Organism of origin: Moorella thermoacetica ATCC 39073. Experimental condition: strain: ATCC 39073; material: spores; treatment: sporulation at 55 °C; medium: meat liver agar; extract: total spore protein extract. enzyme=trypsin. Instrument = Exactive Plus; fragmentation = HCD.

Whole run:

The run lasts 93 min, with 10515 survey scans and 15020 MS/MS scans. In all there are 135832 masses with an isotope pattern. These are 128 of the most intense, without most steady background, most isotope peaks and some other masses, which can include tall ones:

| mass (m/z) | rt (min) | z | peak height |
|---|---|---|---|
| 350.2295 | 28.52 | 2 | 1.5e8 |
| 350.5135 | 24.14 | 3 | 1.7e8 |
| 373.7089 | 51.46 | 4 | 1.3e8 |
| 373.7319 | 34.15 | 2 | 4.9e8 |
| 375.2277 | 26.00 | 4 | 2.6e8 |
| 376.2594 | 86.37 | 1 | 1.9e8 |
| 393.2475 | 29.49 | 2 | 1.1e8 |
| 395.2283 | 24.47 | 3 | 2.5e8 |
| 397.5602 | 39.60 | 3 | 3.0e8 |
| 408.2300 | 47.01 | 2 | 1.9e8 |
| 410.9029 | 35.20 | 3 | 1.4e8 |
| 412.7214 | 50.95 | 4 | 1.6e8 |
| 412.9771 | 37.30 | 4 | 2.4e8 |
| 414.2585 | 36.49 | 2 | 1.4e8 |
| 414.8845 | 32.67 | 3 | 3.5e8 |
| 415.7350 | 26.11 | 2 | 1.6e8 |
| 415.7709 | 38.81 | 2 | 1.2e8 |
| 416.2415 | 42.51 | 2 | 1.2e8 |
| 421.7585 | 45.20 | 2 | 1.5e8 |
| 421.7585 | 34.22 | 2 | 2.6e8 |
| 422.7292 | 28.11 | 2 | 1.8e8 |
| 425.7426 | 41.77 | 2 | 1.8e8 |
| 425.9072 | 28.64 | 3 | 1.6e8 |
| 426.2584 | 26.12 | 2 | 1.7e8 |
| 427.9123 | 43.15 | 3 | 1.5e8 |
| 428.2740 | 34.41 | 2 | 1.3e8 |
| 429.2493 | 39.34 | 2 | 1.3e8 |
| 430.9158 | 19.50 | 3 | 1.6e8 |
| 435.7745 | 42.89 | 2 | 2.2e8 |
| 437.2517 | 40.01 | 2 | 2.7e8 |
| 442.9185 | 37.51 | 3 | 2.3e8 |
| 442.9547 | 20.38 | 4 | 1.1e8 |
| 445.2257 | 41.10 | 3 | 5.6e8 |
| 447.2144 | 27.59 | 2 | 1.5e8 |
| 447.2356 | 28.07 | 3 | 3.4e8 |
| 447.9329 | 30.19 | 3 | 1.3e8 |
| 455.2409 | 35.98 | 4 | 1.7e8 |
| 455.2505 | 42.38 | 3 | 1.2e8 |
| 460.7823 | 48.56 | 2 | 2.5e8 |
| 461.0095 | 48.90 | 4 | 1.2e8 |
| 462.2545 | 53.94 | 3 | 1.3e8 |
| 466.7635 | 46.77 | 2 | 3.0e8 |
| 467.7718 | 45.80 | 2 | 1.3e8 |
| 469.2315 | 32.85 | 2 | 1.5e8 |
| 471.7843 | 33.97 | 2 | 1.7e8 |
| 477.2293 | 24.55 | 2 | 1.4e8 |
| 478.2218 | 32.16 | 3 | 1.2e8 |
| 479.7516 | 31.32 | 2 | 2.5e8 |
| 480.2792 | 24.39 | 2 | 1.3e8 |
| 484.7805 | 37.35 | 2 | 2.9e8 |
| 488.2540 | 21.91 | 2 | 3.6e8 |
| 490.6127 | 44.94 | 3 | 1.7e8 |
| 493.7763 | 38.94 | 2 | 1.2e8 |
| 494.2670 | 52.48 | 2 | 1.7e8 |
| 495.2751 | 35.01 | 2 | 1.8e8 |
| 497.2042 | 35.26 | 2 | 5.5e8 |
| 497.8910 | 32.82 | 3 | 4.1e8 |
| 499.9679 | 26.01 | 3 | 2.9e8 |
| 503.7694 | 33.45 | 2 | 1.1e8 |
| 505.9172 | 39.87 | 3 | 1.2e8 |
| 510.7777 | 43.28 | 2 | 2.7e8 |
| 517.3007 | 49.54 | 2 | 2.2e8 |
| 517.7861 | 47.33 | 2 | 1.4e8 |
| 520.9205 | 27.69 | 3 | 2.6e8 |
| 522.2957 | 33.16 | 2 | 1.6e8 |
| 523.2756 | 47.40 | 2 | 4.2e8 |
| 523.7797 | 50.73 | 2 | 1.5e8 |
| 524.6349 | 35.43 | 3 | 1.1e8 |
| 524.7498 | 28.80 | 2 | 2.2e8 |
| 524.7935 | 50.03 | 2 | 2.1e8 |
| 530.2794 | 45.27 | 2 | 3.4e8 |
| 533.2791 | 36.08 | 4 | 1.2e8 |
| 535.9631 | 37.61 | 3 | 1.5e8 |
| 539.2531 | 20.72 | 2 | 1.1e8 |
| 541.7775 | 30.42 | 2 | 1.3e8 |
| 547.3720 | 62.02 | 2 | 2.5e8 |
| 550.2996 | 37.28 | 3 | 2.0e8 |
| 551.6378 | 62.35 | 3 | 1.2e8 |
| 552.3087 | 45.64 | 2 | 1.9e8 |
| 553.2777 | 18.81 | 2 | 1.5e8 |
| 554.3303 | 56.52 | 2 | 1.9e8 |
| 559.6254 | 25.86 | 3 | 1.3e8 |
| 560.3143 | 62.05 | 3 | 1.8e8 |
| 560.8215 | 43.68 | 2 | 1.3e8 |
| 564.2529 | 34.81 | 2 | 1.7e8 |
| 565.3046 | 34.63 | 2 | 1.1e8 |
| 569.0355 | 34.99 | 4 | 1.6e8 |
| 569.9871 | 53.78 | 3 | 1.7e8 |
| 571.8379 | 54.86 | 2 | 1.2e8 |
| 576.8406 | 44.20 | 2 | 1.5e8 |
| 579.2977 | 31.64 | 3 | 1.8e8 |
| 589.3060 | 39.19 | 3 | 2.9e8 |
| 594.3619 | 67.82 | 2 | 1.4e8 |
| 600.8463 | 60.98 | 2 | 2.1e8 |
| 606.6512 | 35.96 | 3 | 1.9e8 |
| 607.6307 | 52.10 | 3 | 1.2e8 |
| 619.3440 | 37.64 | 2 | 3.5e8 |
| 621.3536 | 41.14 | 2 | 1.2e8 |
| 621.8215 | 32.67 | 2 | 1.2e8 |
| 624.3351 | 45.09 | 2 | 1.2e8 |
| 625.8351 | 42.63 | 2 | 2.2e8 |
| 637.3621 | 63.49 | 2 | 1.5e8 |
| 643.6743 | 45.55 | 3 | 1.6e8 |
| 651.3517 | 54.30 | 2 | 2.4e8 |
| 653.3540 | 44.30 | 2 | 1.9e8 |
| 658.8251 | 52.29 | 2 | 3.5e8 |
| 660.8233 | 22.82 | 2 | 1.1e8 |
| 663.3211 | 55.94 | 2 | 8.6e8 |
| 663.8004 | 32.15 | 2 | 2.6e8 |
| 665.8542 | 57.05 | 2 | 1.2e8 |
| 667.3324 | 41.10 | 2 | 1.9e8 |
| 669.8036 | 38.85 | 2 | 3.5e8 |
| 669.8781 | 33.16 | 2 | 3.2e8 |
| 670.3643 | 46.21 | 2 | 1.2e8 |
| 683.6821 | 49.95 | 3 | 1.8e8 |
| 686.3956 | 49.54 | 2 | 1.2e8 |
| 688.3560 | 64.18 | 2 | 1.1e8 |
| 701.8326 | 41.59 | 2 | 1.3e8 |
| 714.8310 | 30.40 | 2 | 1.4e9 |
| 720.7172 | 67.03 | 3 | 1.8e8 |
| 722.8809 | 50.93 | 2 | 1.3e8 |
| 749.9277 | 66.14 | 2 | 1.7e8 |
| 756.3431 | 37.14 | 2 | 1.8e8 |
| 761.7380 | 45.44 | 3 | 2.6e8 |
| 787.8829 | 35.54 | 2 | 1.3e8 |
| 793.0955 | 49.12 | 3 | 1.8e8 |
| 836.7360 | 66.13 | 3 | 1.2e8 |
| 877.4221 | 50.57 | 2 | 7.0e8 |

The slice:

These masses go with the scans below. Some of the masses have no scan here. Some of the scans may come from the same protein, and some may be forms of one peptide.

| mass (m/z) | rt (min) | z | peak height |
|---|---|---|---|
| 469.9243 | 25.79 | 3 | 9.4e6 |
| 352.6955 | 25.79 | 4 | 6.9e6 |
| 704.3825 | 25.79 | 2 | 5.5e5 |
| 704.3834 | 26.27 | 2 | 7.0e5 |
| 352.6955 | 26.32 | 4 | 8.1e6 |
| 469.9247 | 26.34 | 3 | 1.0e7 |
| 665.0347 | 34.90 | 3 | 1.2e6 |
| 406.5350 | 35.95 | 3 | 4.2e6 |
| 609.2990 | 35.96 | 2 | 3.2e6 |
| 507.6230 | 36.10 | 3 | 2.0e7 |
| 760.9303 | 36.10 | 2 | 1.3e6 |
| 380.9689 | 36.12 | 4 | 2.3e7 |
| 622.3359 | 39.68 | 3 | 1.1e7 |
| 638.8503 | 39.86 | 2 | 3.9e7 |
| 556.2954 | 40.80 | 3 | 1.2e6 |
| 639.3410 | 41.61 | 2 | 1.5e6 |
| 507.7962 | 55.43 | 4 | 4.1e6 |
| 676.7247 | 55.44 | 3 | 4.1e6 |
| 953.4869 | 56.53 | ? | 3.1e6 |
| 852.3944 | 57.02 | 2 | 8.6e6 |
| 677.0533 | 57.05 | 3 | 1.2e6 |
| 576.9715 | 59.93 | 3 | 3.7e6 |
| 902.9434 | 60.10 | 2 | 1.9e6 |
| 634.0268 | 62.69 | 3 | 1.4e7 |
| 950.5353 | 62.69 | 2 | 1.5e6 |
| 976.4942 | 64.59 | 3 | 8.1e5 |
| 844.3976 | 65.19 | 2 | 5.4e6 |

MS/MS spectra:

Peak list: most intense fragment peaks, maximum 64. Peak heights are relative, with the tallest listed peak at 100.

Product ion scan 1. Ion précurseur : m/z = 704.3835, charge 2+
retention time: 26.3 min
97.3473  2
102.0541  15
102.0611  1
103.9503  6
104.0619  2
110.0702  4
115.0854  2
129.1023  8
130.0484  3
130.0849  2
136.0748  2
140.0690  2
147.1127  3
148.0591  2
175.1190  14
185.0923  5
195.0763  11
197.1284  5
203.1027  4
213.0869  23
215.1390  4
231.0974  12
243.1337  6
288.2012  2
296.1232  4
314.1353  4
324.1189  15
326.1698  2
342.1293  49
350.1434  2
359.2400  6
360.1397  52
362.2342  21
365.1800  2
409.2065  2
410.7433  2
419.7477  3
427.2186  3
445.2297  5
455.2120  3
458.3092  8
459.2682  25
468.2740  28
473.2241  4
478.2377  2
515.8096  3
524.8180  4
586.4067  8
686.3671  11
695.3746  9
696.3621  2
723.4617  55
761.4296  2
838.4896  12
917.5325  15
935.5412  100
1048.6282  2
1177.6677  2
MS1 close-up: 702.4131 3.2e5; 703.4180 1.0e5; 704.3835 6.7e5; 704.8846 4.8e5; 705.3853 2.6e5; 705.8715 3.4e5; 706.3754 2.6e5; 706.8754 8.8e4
Peptide candidates: {"ETEIPDHKVAIR": "near certain, 99%"}
Source protein: Acetate kinase (ackA, Q2RJY3)
Matched peaks:
mz,ion
935.5412,y8
723.4617,y6
360.1397,b3
342.1293,b3-18
468.2740,y8^2
459.2682,y8-18^2
213.0869,b2-18
362.2342,y6^2
917.5325,y8-18
102.0541,a1
175.1190,y1
838.4896,y7
231.0974,b2
695.3746,precursor-18^2
586.4067,y5
458.3092,y4
359.2400,y3
243.1337,int. EI
445.2297,a4
215.1390,int. EI-28
524.8180,y9^2
203.1027,a2
473.2241,b4
110.0702,Imm-H
419.7477,y7^2
455.2120,b4-18
515.8096,y9-18^2
350.1434,int. PDH
1048.6282,y9
410.7433,y7-18^2
478.2377,int. PDHK
288.2012,y2
1177.6677,y10
326.1698,int. IPD

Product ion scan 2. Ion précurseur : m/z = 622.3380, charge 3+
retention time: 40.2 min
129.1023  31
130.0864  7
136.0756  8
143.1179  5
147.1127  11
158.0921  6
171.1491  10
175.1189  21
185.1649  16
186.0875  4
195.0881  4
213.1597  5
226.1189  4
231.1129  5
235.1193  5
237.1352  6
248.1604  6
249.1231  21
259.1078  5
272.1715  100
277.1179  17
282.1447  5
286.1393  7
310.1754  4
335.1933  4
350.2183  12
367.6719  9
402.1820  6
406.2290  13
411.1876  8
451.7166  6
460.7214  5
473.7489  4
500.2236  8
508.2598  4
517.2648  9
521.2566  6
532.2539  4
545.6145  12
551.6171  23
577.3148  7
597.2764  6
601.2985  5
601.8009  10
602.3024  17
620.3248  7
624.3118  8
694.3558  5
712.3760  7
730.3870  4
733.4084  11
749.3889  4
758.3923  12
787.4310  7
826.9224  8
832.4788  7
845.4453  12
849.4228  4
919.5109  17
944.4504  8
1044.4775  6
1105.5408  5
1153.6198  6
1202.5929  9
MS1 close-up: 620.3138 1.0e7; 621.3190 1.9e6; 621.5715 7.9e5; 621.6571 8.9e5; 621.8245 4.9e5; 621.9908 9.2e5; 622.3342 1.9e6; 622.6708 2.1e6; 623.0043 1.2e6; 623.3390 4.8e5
Peptide candidates: {"IVHGGTFPHSVLVDASTK": "near certain, 99%"}
Source protein: Acetate kinase (ackA, Q2RJY3)
Matched peaks:
mz,ion
129.1023,y1-18
551.6171,y16^3
919.5109,y9
185.1649,a2
406.2290,y4
350.2183,b3
758.3923,y15^2
147.1127,y1
733.4084,y7
517.2648,b10^2
826.9224,y16^2
577.3148,y11^2
130.0864,y1-17
712.3760,b7
286.1393,int. VDA
832.4788,y8
620.3248,y6
248.1604,y2
1153.6198,y11
521.2566,y5
213.1597,b2
473.7489,b9^2
730.3870,b14^2
508.2598,b10-18^2
749.3889,y15-18^2
335.1933,y3

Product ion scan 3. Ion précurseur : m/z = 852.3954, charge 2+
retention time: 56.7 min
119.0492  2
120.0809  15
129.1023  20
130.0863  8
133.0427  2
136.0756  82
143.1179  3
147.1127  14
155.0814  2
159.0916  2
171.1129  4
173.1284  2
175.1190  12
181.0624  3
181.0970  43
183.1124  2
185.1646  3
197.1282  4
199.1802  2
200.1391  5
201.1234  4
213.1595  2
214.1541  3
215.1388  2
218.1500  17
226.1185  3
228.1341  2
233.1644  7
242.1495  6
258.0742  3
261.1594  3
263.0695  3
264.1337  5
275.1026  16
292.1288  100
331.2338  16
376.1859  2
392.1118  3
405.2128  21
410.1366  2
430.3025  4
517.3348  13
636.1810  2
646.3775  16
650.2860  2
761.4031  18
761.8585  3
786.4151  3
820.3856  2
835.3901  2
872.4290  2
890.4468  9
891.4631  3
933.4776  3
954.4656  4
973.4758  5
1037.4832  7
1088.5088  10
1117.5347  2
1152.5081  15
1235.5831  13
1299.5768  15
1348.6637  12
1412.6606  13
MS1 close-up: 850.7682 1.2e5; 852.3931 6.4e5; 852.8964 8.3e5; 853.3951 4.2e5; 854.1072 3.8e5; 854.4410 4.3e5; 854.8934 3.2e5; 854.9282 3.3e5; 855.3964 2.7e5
Peptide candidates: {"YQLFDM(ox)EDESVLAK": "near certain, 99%"}
Source protein: Acetate kinase (ackA, Q2RJY3)
Matched peaks:
mz,ion
292.1288,b2
136.0756,Imm-Y
405.2128,b3
129.1023,y1-18
761.4031,y7
218.1500,y2
331.2338,y3
646.3775,y6
275.1026,b2-17
1299.5768,y11
120.0809,Imm-F
1152.5081,y10
147.1127,y1
1412.6606,y12
517.3348,y5
1235.5831,y11-64
1348.6637,y12-64
1088.5088,y10-64
890.4468,y8
130.0863,y1-17
1037.4832,y9
233.1644,int. LF-28
242.1495,int. QL
200.1391,y2-18
264.1337,a2
430.3025,y4
201.1234,y2-17
263.0695,int. DM(ox)
214.1541,int. QL-28
392.1118,int. DM(ox)E
261.1594,int. LF
761.8585,y13-18^2
185.1646,int. VL-28
410.1366,int. FDM(ox)
872.4290,y8-18
213.1595,int. VL
376.1859,int. LFD
650.2860,y11^2

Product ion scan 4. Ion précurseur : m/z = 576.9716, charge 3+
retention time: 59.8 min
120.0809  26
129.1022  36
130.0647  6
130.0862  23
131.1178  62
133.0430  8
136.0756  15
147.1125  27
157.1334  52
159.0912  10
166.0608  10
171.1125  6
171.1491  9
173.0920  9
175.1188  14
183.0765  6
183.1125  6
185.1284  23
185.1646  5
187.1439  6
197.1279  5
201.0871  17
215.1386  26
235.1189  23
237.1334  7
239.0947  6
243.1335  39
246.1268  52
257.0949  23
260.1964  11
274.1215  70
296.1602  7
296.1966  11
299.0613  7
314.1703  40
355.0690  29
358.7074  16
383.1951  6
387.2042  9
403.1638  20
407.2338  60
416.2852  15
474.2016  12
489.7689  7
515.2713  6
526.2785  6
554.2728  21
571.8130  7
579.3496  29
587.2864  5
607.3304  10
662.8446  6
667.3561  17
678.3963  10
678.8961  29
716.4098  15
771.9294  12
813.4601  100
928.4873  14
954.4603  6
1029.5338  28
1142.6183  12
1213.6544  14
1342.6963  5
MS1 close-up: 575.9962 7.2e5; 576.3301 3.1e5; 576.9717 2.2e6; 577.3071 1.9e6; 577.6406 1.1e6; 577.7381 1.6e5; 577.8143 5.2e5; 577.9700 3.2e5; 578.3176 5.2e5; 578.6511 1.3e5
Peptide candidates: {"LC(cam)LEALTDPHYGVIK": "near certain, 99%"}
Source protein: Acetate kinase (ackA, Q2RJY3)
Matched peaks:
mz,ion
813.4601,y7
274.1215,b2
407.2338,y7^2
157.1334,int. AL-28
246.1268,a2
314.1703,int. LEA
243.1335,int. LE
129.1022,y1-18
579.3496,y5
1029.5338,y9
147.1125,y1
215.1386,int. LT
235.1189,int. PH
185.1284,int. AL
130.0862,y1-17
554.2728,int. PHYGV
403.1638,int. C(cam)LE
667.3561,int. PHYGVI
201.0871,int. EA
358.7074,y6^2
716.4098,y6
136.0756,Imm-Y
416.2852,y4
1213.6544,y11
928.4873,y8
474.2016,int. C(cam)LEA
1142.6183,y10
260.1964,y2
607.3304,y11^2
387.2042,b3
173.0920,int. EA-28
133.0430,Imm-C(cam)
296.1602,int. LEA-18
571.8130,y10^2
515.2713,y9^2
662.8446,y12-18^2
183.0765,int. EA-18
187.1439,int. LT-28
1342.6963,y12
197.1279,int. LT-18
587.2864,b5

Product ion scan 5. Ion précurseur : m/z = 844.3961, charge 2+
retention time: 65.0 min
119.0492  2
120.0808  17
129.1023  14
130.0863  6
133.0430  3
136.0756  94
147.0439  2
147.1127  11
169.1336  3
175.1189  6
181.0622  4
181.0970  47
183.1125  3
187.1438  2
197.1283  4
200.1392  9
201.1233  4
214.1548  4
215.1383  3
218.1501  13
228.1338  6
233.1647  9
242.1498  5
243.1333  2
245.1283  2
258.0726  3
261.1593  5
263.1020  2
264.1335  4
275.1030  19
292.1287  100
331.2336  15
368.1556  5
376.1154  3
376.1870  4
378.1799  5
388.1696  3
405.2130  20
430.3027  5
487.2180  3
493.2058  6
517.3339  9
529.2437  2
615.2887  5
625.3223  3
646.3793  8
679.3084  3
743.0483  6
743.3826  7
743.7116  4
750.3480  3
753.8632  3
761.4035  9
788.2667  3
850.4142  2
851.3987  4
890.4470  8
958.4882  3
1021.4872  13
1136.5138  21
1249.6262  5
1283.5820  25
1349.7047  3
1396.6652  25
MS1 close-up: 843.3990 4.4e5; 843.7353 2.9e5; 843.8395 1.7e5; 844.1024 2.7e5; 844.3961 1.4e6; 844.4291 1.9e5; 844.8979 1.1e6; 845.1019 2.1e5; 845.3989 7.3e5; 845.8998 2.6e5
Relative to scan 3, this peptide measures about 16.00 Da lighter. Recurring here: scan 3's y1, y2, y3, y4, y5, y6, y7 and y8. Moved by the same mass: scan 3's y9 to 1021.4872, y10 to 1136.5138, y11 to 1283.5820, y12 to 1396.6652.
Peptide candidates: {"YQLFDMEDESVLAK": "near certain, 99%"}
Source protein: Acetate kinase (ackA, Q2RJY3)
Matched peaks:
mz,ion
292.1287,b2
136.0756,Imm-Y
1396.6652,y12
1283.5820,y11
1136.5138,y10
405.2130,b3
275.1030,b2-17
120.0808,Imm-F
331.2336,y3
129.1023,y1-18
218.1501,y2
1021.4872,y9
147.1127,y1
233.1647,int. LF-28
761.4035,y7
200.1392,y2-18
517.3339,y5
890.4470,y8
646.3793,y6
130.0863,y1-17
430.3027,y4
261.1593,int. LF
242.1498,int. QL
376.1870,int. LFD
264.1335,a2
214.1548,int. QL-28
201.1233,y2-17
753.8632,y13-18^2
376.1154,int. DME
263.1020,int. FD

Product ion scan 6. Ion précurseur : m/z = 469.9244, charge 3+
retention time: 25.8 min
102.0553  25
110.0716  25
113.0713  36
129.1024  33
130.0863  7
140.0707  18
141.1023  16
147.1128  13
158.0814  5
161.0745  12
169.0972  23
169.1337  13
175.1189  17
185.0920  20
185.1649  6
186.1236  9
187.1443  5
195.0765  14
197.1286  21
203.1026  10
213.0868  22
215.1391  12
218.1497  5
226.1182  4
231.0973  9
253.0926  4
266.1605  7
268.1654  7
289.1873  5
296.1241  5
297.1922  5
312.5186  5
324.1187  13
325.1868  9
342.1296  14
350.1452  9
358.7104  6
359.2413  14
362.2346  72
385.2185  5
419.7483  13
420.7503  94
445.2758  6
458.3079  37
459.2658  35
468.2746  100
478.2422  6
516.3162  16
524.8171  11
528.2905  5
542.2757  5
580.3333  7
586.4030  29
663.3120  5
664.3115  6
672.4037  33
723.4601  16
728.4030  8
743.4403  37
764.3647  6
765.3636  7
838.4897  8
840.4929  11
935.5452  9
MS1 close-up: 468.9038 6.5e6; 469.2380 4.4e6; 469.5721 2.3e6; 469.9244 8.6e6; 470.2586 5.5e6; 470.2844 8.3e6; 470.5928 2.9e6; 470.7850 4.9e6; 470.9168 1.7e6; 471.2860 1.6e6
The same neutral mass as scan 1, at another charge and at about the same time. Recurring here: that scan's y5, y6, y6^2, y7, y7^2, y8, y8^2 and y9^2.
Peptide candidates: {"ETEIPDHKVAIR": "near certain, 99%"}
Source protein: Acetate kinase (ackA, Q2RJY3)
Matched peaks:
mz,ion
468.2746,y8^2
362.2346,y6^2
458.3079,y4
459.2658,y8-18^2
586.4030,y5
110.0716,Imm-H
102.0553,a1
213.0868,b2-18
175.1189,y1
723.4601,y6
359.2413,y3
342.1296,b3-18
419.7483,y7^2
524.8171,y9^2
203.1026,a2
935.5452,y8
231.0973,b2
350.1452,int. PDH
838.4897,y7
266.1605,int. HK
580.3333,y10-18^2
478.2422,int. PDHK
253.0926,int. DH
Likely also present: VPAGVAGVAAK, 2+, precursor 470.28. Ions: y1 147.1128, b2 197.1286, y2 218.1497, b3 268.1654, y3 289.1873, b4 325.1868, y5 445.2758, y6 516.3162, y8 672.4037, y9 743.4403, y10 840.4929

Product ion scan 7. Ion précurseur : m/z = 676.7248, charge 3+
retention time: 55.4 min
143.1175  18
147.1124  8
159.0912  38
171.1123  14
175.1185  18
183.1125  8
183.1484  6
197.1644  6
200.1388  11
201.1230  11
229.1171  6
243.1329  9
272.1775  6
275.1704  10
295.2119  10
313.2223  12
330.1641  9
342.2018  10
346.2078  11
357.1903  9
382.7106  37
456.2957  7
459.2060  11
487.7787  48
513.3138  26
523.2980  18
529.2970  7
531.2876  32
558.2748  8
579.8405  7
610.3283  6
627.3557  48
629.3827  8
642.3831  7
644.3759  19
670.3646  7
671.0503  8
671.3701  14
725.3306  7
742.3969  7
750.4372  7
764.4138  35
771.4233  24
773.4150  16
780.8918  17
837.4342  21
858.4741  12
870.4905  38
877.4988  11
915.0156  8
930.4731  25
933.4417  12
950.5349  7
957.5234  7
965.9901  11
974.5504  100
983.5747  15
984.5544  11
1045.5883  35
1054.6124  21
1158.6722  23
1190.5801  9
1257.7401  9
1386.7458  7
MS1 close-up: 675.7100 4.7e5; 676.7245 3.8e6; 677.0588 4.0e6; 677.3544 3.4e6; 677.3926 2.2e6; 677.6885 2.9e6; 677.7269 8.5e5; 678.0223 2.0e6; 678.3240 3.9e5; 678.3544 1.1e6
Peptide candidates: {"KAISELEVLAPLHNGPALR": "near certain, 99%"}
Source protein: Acetate kinase (ackA, Q2RJY3)
Matched peaks:
mz,ion
974.5504,y9
487.7787,y9^2
627.3557,y6
870.4905,b8
382.7106,y7^2
1045.5883,y10
764.4138,y7
513.3138,y5
771.4233,b7
1158.6722,y11
1054.6124,b10
523.2980,y10^2
175.1185,y1
983.5747,b9
858.4741,y16^2
313.2223,b3
877.4988,y8
200.1388,b2
459.2060,int. SELE
201.1230,int. IS
295.2119,b3-18
342.2018,int. LEV
243.1329,int. EL
330.1641,int. ISE
1257.7401,y12
915.0156,y17^2
183.1125,b2-17
671.0503,precursor-17^3
642.3831,b6
529.2970,b5
950.5349,y18^2
456.2957,y4
957.5234,y9-17
579.8405,y11^2
750.4372,y14^2
610.3283,y6-17
229.1171,int. EV
Likely also present: VAWIVRDGSLC(cam)ELGQAGAK, 3+, precursor 677.35. Ions: y1 147.1124, b2 171.1123, y3 275.1704, y4 346.2078, b3 357.1903, y6 531.2876, y7 644.3759, y8 773.4150, y9 933.4417, y12 1190.5801

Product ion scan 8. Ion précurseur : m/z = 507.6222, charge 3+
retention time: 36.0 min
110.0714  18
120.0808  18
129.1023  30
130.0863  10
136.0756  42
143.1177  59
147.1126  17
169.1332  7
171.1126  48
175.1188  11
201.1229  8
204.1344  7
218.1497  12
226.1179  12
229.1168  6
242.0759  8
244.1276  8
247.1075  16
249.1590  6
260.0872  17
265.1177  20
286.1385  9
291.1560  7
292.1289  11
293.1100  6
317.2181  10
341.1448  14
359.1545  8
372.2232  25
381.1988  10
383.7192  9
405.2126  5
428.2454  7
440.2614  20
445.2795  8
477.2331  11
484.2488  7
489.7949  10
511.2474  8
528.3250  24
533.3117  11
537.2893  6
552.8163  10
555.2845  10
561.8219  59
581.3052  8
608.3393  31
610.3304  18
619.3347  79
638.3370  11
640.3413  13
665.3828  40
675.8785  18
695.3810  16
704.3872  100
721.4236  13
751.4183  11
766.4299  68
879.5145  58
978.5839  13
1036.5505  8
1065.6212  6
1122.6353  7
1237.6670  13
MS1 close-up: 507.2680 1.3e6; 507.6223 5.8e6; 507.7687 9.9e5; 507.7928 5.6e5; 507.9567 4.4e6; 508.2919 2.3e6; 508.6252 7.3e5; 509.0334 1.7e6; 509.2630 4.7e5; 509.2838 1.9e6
Peptide candidates: {"IGIDGSVLTHRPAGK": "near certain, 99%"}
Source protein: Acetate kinase (ackA, Q2RJY3)
Matched peaks:
mz,ion
704.3872,y14^2
619.3347,y12^2
766.4299,y7
143.1177,a2
561.8219,y11^2
879.5145,y8
171.1126,b2
665.3828,y6
129.1023,y1-18
372.2232,y4
528.3250,y5
440.2614,y8^2
610.3304,y12-18^2
110.0714,Imm-H
675.8785,y13^2
147.1126,y1
260.0872,int. DGS
695.3810,y14-18^2
978.5839,y9
1237.6670,y12
226.1179,int. PAG
533.3117,y10^2
552.8163,y11-18^2
489.7949,y9^2
130.0863,y1-17
286.1385,int. GID
383.7192,y7^2
242.0759,int. DGS-18
201.1229,int. ID-28
244.1276,int. GSV
359.1545,int. DGSV
204.1344,y2
1122.6353,y11
229.1168,int. ID
1065.6212,y10

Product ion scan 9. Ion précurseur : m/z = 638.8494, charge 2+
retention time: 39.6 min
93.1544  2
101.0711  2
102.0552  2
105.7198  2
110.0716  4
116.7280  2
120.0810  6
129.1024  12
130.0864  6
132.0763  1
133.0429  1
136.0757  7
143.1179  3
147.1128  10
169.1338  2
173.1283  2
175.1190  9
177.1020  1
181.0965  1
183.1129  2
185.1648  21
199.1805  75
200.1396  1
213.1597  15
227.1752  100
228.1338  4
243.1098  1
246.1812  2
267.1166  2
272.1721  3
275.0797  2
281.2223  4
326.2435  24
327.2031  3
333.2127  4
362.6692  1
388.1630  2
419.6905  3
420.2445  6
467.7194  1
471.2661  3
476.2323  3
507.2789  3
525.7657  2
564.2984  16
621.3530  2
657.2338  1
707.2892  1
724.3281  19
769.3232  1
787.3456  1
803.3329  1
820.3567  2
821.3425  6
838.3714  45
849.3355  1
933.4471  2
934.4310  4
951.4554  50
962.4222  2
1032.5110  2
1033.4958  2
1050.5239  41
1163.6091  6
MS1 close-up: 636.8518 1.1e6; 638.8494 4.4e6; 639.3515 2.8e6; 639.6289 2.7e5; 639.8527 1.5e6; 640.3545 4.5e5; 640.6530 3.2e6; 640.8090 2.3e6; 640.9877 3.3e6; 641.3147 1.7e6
Peptide candidates: {"ILVLNC(cam)GSSSVK": "near certain, 99%"}
Source protein: Acetate kinase (ackA, Q2RJY3)
Matched peaks:
mz,ion
227.1752,b2
199.1805,a2
951.4554,y9
838.3714,y8
1050.5239,y10
326.2435,b3
185.1648,int. LV-28
724.3281,y7
564.2984,y6
213.1597,int. LV
129.1024,y1-18
147.1128,y1
420.2445,y4
130.0864,y1-17
821.3425,y8-17
1163.6091,y11
934.4310,y9-17
228.1338,int. LN
333.2127,y3
507.2789,y5
476.2323,y9^2
327.2031,int. VLN
419.6905,y8^2
246.1812,y2
1033.4958,y10-17
275.0797,int. NC(cam)
1032.5110,y10-18
933.4471,y9-18
820.3567,y8-18
525.7657,y10^2
388.1630,int. LNC(cam)
133.0429,Imm-C(cam)
200.1396,int. LN-28
467.7194,y9-17^2
362.6692,y7^2

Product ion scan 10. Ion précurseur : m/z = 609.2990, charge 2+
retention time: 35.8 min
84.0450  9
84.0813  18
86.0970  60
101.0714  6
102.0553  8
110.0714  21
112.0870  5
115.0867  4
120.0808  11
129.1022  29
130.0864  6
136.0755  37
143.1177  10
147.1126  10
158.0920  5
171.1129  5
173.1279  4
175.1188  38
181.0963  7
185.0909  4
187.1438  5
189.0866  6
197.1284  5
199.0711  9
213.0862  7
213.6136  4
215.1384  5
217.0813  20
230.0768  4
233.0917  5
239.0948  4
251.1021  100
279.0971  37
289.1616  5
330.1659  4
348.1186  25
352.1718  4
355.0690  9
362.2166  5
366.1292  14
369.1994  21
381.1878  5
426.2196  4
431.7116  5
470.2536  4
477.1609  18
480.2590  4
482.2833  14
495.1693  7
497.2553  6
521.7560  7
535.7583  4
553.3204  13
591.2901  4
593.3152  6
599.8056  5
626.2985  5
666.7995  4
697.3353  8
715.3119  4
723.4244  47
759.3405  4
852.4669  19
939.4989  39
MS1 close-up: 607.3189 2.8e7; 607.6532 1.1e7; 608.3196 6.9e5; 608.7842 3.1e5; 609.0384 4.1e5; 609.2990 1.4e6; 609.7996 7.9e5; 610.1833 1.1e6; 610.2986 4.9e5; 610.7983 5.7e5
Peptide candidates: {"DYSEIGAIGHR": "near certain, 99%"}
Source protein: Acetate kinase (ackA, Q2RJY3)
Matched peaks:
mz,ion
251.1021,a2
86.0970,Imm-L/I
723.4244,y7
939.4989,y9
175.1188,y1
279.0971,b2
136.0755,Imm-Y
348.1186,b3-18
110.0714,Imm-H
369.1994,y3
217.0813,int. SE
852.4669,y8
477.1609,b4-18
482.2833,y4
366.1292,b3
553.3204,y5
143.1177,int. IG-28
84.0450,Imm-E-18
199.0711,int. SE-18
102.0553,Imm-E
495.1693,b4
593.3152,y6-17
189.0866,int. SE-28
171.1129,int. IG
158.0920,y1-17
112.0870,Imm-R-17
362.2166,y7^2
470.2536,y9^2
330.1659,int. SEI
352.1718,y3-17

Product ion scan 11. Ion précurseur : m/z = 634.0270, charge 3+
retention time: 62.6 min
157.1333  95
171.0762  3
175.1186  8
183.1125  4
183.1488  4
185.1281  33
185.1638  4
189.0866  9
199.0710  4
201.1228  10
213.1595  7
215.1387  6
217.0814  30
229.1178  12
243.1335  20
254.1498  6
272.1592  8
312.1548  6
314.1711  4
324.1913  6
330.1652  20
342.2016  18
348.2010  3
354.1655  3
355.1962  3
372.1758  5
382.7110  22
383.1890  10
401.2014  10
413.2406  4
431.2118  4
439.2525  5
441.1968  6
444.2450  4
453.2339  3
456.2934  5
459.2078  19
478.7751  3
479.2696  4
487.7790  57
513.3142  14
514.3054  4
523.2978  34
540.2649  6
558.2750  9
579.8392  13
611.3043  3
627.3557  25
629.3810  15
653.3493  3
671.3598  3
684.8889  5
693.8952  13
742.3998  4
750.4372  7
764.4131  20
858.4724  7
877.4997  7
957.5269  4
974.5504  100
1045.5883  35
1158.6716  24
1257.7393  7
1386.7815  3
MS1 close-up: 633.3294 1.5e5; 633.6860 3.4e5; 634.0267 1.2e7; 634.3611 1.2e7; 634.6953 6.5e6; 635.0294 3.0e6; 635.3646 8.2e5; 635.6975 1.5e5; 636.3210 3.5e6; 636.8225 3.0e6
Compared with scan 7, the neutral mass is about 128.09 Da lighter. Recurring here: scan 7's y9^2, y10, y10^2, y11, y11^2, y12, y14^2 and y16^2. Shifted by that mass: scan 7's b3 to 185.1281 (b2 here), b5 to 401.2014 (b4 here), b8 to 742.3998 (b7 here).
Peptide candidates: {"AISELEVLAPLHNGPALR": "near certain, 99%"}
Source protein: Acetate kinase (ackA, Q2RJY3)
Matched peaks:
mz,ion
974.5504,y9
157.1333,a2
487.7790,y9^2
1045.5883,y10
523.2978,y10^2
185.1281,b2
217.0814,int. SE
627.3557,y6
1158.6716,y11
382.7110,y7^2
330.1652,int. ISE
764.4131,y7
243.1335,int. EL
459.2078,int. SELE
342.2016,int. LEV
513.3142,y5
693.8952,y13^2
579.8392,y11^2
229.1178,int. EV
401.2014,b4
201.1228,int. IS
383.1890,b4-18
189.0866,int. SE-28
272.1592,b3
175.1186,y1
877.4997,y8
858.4724,y16^2
1257.7393,y12
213.1595,int. VL
750.4372,y14^2
324.1913,int. LEV-18
254.1498,b3-18
215.1387,int. EL-28
312.1548,int. ISE-18
439.2525,y8^2
684.8889,y13-18^2
372.1758,int. ELE
456.2934,y4
413.2406,int. EVLA
957.5269,y9-17
479.2696,y9-17^2
199.0710,int. SE-18
742.3998,b7
185.1638,int. VL-28
183.1125,int. IS-18
348.2010,int. PLH
354.1655,int. ELE-18
1386.7815,y13

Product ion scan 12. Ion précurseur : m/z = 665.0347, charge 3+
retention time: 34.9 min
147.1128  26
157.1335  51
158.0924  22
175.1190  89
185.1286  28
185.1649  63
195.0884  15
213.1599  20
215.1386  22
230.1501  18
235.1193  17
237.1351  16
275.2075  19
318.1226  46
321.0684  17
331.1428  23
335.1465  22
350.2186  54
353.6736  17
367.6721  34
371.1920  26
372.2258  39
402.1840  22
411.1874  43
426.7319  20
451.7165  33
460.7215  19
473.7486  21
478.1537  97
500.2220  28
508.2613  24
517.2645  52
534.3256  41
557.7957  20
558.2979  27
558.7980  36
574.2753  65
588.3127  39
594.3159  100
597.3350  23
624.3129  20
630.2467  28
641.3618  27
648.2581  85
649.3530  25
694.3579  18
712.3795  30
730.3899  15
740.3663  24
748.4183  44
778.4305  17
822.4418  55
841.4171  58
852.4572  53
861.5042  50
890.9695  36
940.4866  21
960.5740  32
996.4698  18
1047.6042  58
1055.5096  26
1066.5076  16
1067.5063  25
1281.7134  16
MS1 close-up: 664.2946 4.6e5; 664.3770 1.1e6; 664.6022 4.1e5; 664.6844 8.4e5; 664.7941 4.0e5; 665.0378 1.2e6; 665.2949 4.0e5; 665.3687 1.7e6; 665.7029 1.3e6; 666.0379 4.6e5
Compared with scan 2, the neutral mass is about 128.09 Da heavier. The peaks in common include that scan's b2, b3, b7, b9^2, b10^2, b14^2 and y1. Shifted by that mass: scan 2's y4 to 534.3256 (y5 here), y5 to 649.3530 (y6 here), y6 to 748.4183 (y7 here), y7 to 861.5042 (y8 here), y8 to 960.5740 (y9 here).
Peptide candidates: {"IVHGGTFPHSVLVDASTKK": "near certain, 99%"}
Source protein: Acetate kinase (ackA, Q2RJY3)
Matched peaks:
mz,ion
594.3159,y17^3
185.1649,a2
1047.6042,y10
822.4418,y16^2
350.2186,b3
517.2645,b10^2
861.5042,y8
748.4183,y7
534.3256,y5
558.7980,b11-18^2 M+2
890.9695,y17^2
960.5740,y9
712.3795,b7
641.3618,y12^2
558.2979,b11-18^2 M+1
147.1128,y1
649.3530,y6
508.2613,b10-18^2
473.7486,b9^2
557.7957,b11-18^2
213.1599,b2
275.2075,y2
1281.7134,y12
730.3899,b14^2

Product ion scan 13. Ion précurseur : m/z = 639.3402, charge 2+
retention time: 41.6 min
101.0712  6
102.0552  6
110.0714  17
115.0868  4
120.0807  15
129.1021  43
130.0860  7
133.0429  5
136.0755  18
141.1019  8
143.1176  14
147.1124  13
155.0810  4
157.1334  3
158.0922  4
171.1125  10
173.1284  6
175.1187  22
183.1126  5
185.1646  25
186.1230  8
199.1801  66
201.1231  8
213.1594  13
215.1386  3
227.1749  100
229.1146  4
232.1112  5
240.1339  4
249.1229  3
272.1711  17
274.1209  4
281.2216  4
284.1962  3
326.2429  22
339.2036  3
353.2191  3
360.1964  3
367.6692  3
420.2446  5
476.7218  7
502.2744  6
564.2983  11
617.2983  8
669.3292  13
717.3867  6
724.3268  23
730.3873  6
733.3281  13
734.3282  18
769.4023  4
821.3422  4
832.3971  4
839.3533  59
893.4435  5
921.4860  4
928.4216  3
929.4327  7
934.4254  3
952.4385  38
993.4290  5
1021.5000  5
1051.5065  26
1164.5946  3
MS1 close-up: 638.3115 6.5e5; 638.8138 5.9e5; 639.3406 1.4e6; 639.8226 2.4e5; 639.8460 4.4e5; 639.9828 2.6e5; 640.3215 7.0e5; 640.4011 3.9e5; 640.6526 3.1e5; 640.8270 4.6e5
Relative to scan 9, the neutral mass is about 0.98 Da heavier. Shared peaks include scan 9's b2, b3, y1, y4, y6 and y7. Moved by the same mass, divided by the ion's charge: scan 9's y8 to 839.3533, y9 to 952.4385, y9^2 to 476.7218, y10 to 1051.5065, y11 to 1164.5946.
Peptide candidates: {"ILVLN(deam)C(cam)GSSSVK": "near certain, 99%"}
Source protein: Acetate kinase (ackA, Q2RJY3)
Matched peaks:
mz,ion
227.1749,b2
199.1801,a2
839.3533,y8
129.1021,y1-18
952.4385,y9
1051.5065,y10
185.1646,int. LV-28
724.3268,y7
326.2429,b3
213.1594,int. LV
147.1124,y1
564.2983,y6
476.7218,y9^2
130.0860,y1-17
133.0429,Imm-C(cam)
420.2446,y4
821.3422,y8-18
1164.5946,y11
934.4254,y9-18

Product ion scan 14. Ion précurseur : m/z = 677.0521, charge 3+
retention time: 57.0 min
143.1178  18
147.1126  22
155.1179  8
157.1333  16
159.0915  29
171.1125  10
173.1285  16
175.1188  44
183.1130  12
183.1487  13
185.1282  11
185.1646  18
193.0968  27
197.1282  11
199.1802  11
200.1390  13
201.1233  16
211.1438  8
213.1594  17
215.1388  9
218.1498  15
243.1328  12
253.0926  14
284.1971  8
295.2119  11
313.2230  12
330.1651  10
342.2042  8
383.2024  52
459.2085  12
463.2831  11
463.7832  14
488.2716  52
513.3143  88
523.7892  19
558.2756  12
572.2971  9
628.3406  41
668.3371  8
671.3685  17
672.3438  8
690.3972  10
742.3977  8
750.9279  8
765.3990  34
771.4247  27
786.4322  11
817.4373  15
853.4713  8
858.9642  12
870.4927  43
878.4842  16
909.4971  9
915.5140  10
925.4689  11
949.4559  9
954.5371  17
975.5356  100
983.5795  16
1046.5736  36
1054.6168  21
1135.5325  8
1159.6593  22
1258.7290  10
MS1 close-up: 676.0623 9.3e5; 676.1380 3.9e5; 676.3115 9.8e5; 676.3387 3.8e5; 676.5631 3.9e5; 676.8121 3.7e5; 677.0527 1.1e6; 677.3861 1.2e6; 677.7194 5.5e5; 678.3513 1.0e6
Against scan 7, the neutral mass is about 0.98 Da heavier. Recurring here: scan 7's b2, b3, b7, b8, b9, b10, y1 and y5. Moved by the same mass, divided by the ion's charge: scan 7's y6 to 628.3406, y7 to 765.3990, y7^2 to 383.2024, y8 to 878.4842, y9 to 975.5356.
Peptide candidates: {"KAISELEVLAPLHN(deam)GPALR": "near certain, 99%"}
Source protein: Acetate kinase (ackA, Q2RJY3)
Matched peaks:
mz,ion
975.5356,y9
513.3143,y5
383.2024,y7^2
488.2716,y9^2
175.1188,y1
870.4927,b8
628.3406,y6
1046.5736,y10
765.3990,y7
771.4247,b7
1159.6593,y11
1054.6168,b10
523.7892,y10^2
185.1646,int. VL-28
213.1594,int. VL
878.4842,y8
157.1333,int. AI-28
173.1285,int. IS-28
201.1233,int. IS
983.5795,b9
253.0926,int. HN(deam)
200.1390,b2
183.1487,int. PL-28
313.2230,b3
183.1130,b2-17
459.2085,int. SELE
243.1328,int. EL
858.9642,y16^2
295.2119,b3-18
185.1282,int. AI
330.1651,int. ISE
915.5140,y17^2
1258.7290,y12
215.1388,int. EL-28
853.4713,b8-17
342.2042,int. LEV
211.1438,int. PL
750.9279,y14^2
284.1971,int. VLA

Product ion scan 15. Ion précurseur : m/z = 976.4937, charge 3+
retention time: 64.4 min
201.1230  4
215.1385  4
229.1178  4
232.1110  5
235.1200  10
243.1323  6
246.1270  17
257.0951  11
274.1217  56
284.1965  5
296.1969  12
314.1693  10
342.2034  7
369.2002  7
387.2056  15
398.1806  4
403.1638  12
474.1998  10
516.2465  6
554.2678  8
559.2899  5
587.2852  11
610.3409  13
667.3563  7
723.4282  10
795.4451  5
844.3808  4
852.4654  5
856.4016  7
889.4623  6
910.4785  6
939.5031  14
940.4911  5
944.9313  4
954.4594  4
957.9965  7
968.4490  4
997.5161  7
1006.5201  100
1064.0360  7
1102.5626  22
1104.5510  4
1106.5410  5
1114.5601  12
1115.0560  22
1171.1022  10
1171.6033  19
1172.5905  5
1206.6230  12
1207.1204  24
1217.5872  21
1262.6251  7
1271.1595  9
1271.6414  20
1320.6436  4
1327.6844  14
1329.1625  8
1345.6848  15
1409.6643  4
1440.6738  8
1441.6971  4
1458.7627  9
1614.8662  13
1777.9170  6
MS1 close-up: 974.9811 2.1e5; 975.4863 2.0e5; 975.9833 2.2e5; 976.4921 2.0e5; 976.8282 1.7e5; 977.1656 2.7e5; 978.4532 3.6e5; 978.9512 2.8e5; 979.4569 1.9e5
Against scan 4, this peptide measures about 1198.57 Da heavier. Shared peaks include scan 4's b2, b3 and b5. Moved by the same mass, divided by the ion's charge: that scan's y1 to 1345.6848 (y12 here), y2 to 1458.7627 (y13 here), y4 to 1614.8662 (y15 here), y5 to 1777.9170 (y16 here), y6^2 to 957.9965 (y17^2 here).
Peptide candidates: {"LC(cam)LEALTDPHYGVIKDYSEIGAIGHR": "near certain, 99%"}
Source protein: Acetate kinase (ackA, Q2RJY3)
Matched peaks:
mz,ion
1006.5201,y18^2
274.1217,b2
1207.1204,y22^2 M+1
1102.5626,y10
1115.0560,y20^2 M+1
1217.5872,y11
1271.6414,b23-17^2
1171.6033,y21^2 M+1
246.1270,a2
387.2056,b3
1345.6848,y12
939.5031,y9
1327.6844,y24^2
610.3409,y6
1614.8662,y15
403.1638,int. C(cam)LE
1206.6230,y22^2
1114.5601,y20^2
587.2852,b5
723.4282,y7
235.1200,int. PH
1171.1022,y21^2
314.1693,int. LEA
474.1998,int. C(cam)LEA
1458.7627,y13
554.2678,int. PHYGV
667.3563,int. PHYGVI
997.5161,y18-18^2
957.9965,y17^2
369.2002,y3
1262.6251,y23-17^2
1064.0360,y19^2
1777.9170,y16
243.1323,int. LE
889.4623,y16^2
516.2465,b4
559.2899,a5
852.4654,y8
215.1385,int. LT
398.1806,int. PHY

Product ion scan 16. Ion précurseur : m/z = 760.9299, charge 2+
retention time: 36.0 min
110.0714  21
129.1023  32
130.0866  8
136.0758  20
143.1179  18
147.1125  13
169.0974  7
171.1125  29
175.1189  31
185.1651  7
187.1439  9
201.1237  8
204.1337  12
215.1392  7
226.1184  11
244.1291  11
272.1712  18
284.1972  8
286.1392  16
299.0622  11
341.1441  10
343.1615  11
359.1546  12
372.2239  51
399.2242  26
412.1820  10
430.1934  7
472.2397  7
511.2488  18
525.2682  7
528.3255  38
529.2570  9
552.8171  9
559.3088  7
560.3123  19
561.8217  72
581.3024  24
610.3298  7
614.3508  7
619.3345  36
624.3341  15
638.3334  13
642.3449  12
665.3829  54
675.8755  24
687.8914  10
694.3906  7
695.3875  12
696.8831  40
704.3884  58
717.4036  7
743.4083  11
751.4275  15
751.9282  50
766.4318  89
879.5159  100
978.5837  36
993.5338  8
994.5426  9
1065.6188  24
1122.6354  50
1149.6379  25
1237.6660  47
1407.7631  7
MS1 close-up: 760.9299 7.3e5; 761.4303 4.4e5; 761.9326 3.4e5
The same neutral mass as scan 8, in a different charge state and at about the same time. Shared peaks include scan 8's y9, y10, y11, y11^2, y12, y12^2, y13^2 and y14^2.
Peptide candidates: {"IGIDGSVLTHRPAGK": "near certain, 99%"}
Source protein: Acetate kinase (ackA, Q2RJY3)
Matched peaks:
mz,ion
879.5159,y8
766.4318,y7
561.8217,y11^2
704.3884,y14^2
665.3829,y6
372.2239,y4
1122.6354,y11
751.9282,precursor-18^2
1237.6660,y12
528.3255,y5
978.5837,y9
619.3345,y12^2
129.1023,y1-18
171.1125,b2
399.2242,b4
1149.6379,b11
1065.6188,y10
675.8755,y13^2
110.0714,Imm-H
143.1179,a2
286.1392,int. GID
624.3341,b7-18
147.1125,y1
695.3875,y14-18^2
359.1546,int. DGSV
642.3449,b7
204.1337,y2
244.1291,int. GSV
226.1184,int. PAG
343.1615,int. GIDG
994.5426,b10 M+1
552.8171,y11-18^2
187.1439,int. LT-28
130.0866,y1-17
284.1972,b3
993.5338,b10
525.2682,b6-18
169.0974,int. PA
614.3508,a7
1407.7631,y14
610.3298,y12-18^2
215.1392,int. LT

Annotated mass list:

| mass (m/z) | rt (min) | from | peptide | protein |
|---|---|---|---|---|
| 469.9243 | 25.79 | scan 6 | ETEIPDHKVAIR | ackA |
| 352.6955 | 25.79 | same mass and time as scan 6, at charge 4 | ETEIPDHKVAIR | ackA |
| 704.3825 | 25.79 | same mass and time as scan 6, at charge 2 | ETEIPDHKVAIR | ackA |
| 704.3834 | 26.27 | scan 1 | ETEIPDHKVAIR | ackA |
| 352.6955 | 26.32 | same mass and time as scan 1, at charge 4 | ETEIPDHKVAIR | ackA |
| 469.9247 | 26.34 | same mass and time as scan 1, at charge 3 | ETEIPDHKVAIR | ackA |
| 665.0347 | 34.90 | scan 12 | IVHGGTFPHSVLVDASTKK | ackA |
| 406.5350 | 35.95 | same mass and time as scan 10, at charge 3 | DYSEIGAIGHR | ackA |
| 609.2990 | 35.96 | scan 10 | DYSEIGAIGHR | ackA |
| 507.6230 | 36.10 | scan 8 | IGIDGSVLTHRPAGK | ackA |
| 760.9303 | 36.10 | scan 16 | IGIDGSVLTHRPAGK | ackA |
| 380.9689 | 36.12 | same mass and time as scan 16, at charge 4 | IGIDGSVLTHRPAGK | ackA |
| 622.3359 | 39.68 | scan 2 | IVHGGTFPHSVLVDASTK | ackA |
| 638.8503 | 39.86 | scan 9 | ILVLNC(cam)GSSSVK | ackA |
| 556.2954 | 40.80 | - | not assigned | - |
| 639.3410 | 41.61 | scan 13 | ILVLN(deam)C(cam)GSSSVK | ackA |
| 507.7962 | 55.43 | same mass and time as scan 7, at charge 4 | KAISELEVLAPLHNGPALR | ackA |
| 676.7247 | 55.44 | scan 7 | KAISELEVLAPLHNGPALR | ackA |
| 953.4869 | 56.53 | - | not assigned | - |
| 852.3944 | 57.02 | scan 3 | YQLFDM(ox)EDESVLAK | ackA |
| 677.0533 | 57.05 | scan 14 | KAISELEVLAPLHN(deam)GPALR | ackA |
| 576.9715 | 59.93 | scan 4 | LC(cam)LEALTDPHYGVIK | ackA |
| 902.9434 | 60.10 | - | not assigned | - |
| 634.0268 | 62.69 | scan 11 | AISELEVLAPLHNGPALR | ackA |
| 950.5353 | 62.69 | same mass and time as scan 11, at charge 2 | AISELEVLAPLHNGPALR | ackA |
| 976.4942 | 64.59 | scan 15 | LC(cam)LEALTDPHYGVIKDYSEIGAIGHR | ackA |
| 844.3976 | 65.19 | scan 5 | YQLFDMEDESVLAK | ackA |

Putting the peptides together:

- Scans 1, 2, 3, 4, 5, 6, 7, 8, 9, 10, 11, 12, 13, 14, 15 and 16: 11 peptides of Acetate kinase (ackA, Q2RJY3). These scans cover residues 3-28, 34-48 and 54-128 of its 397 residues.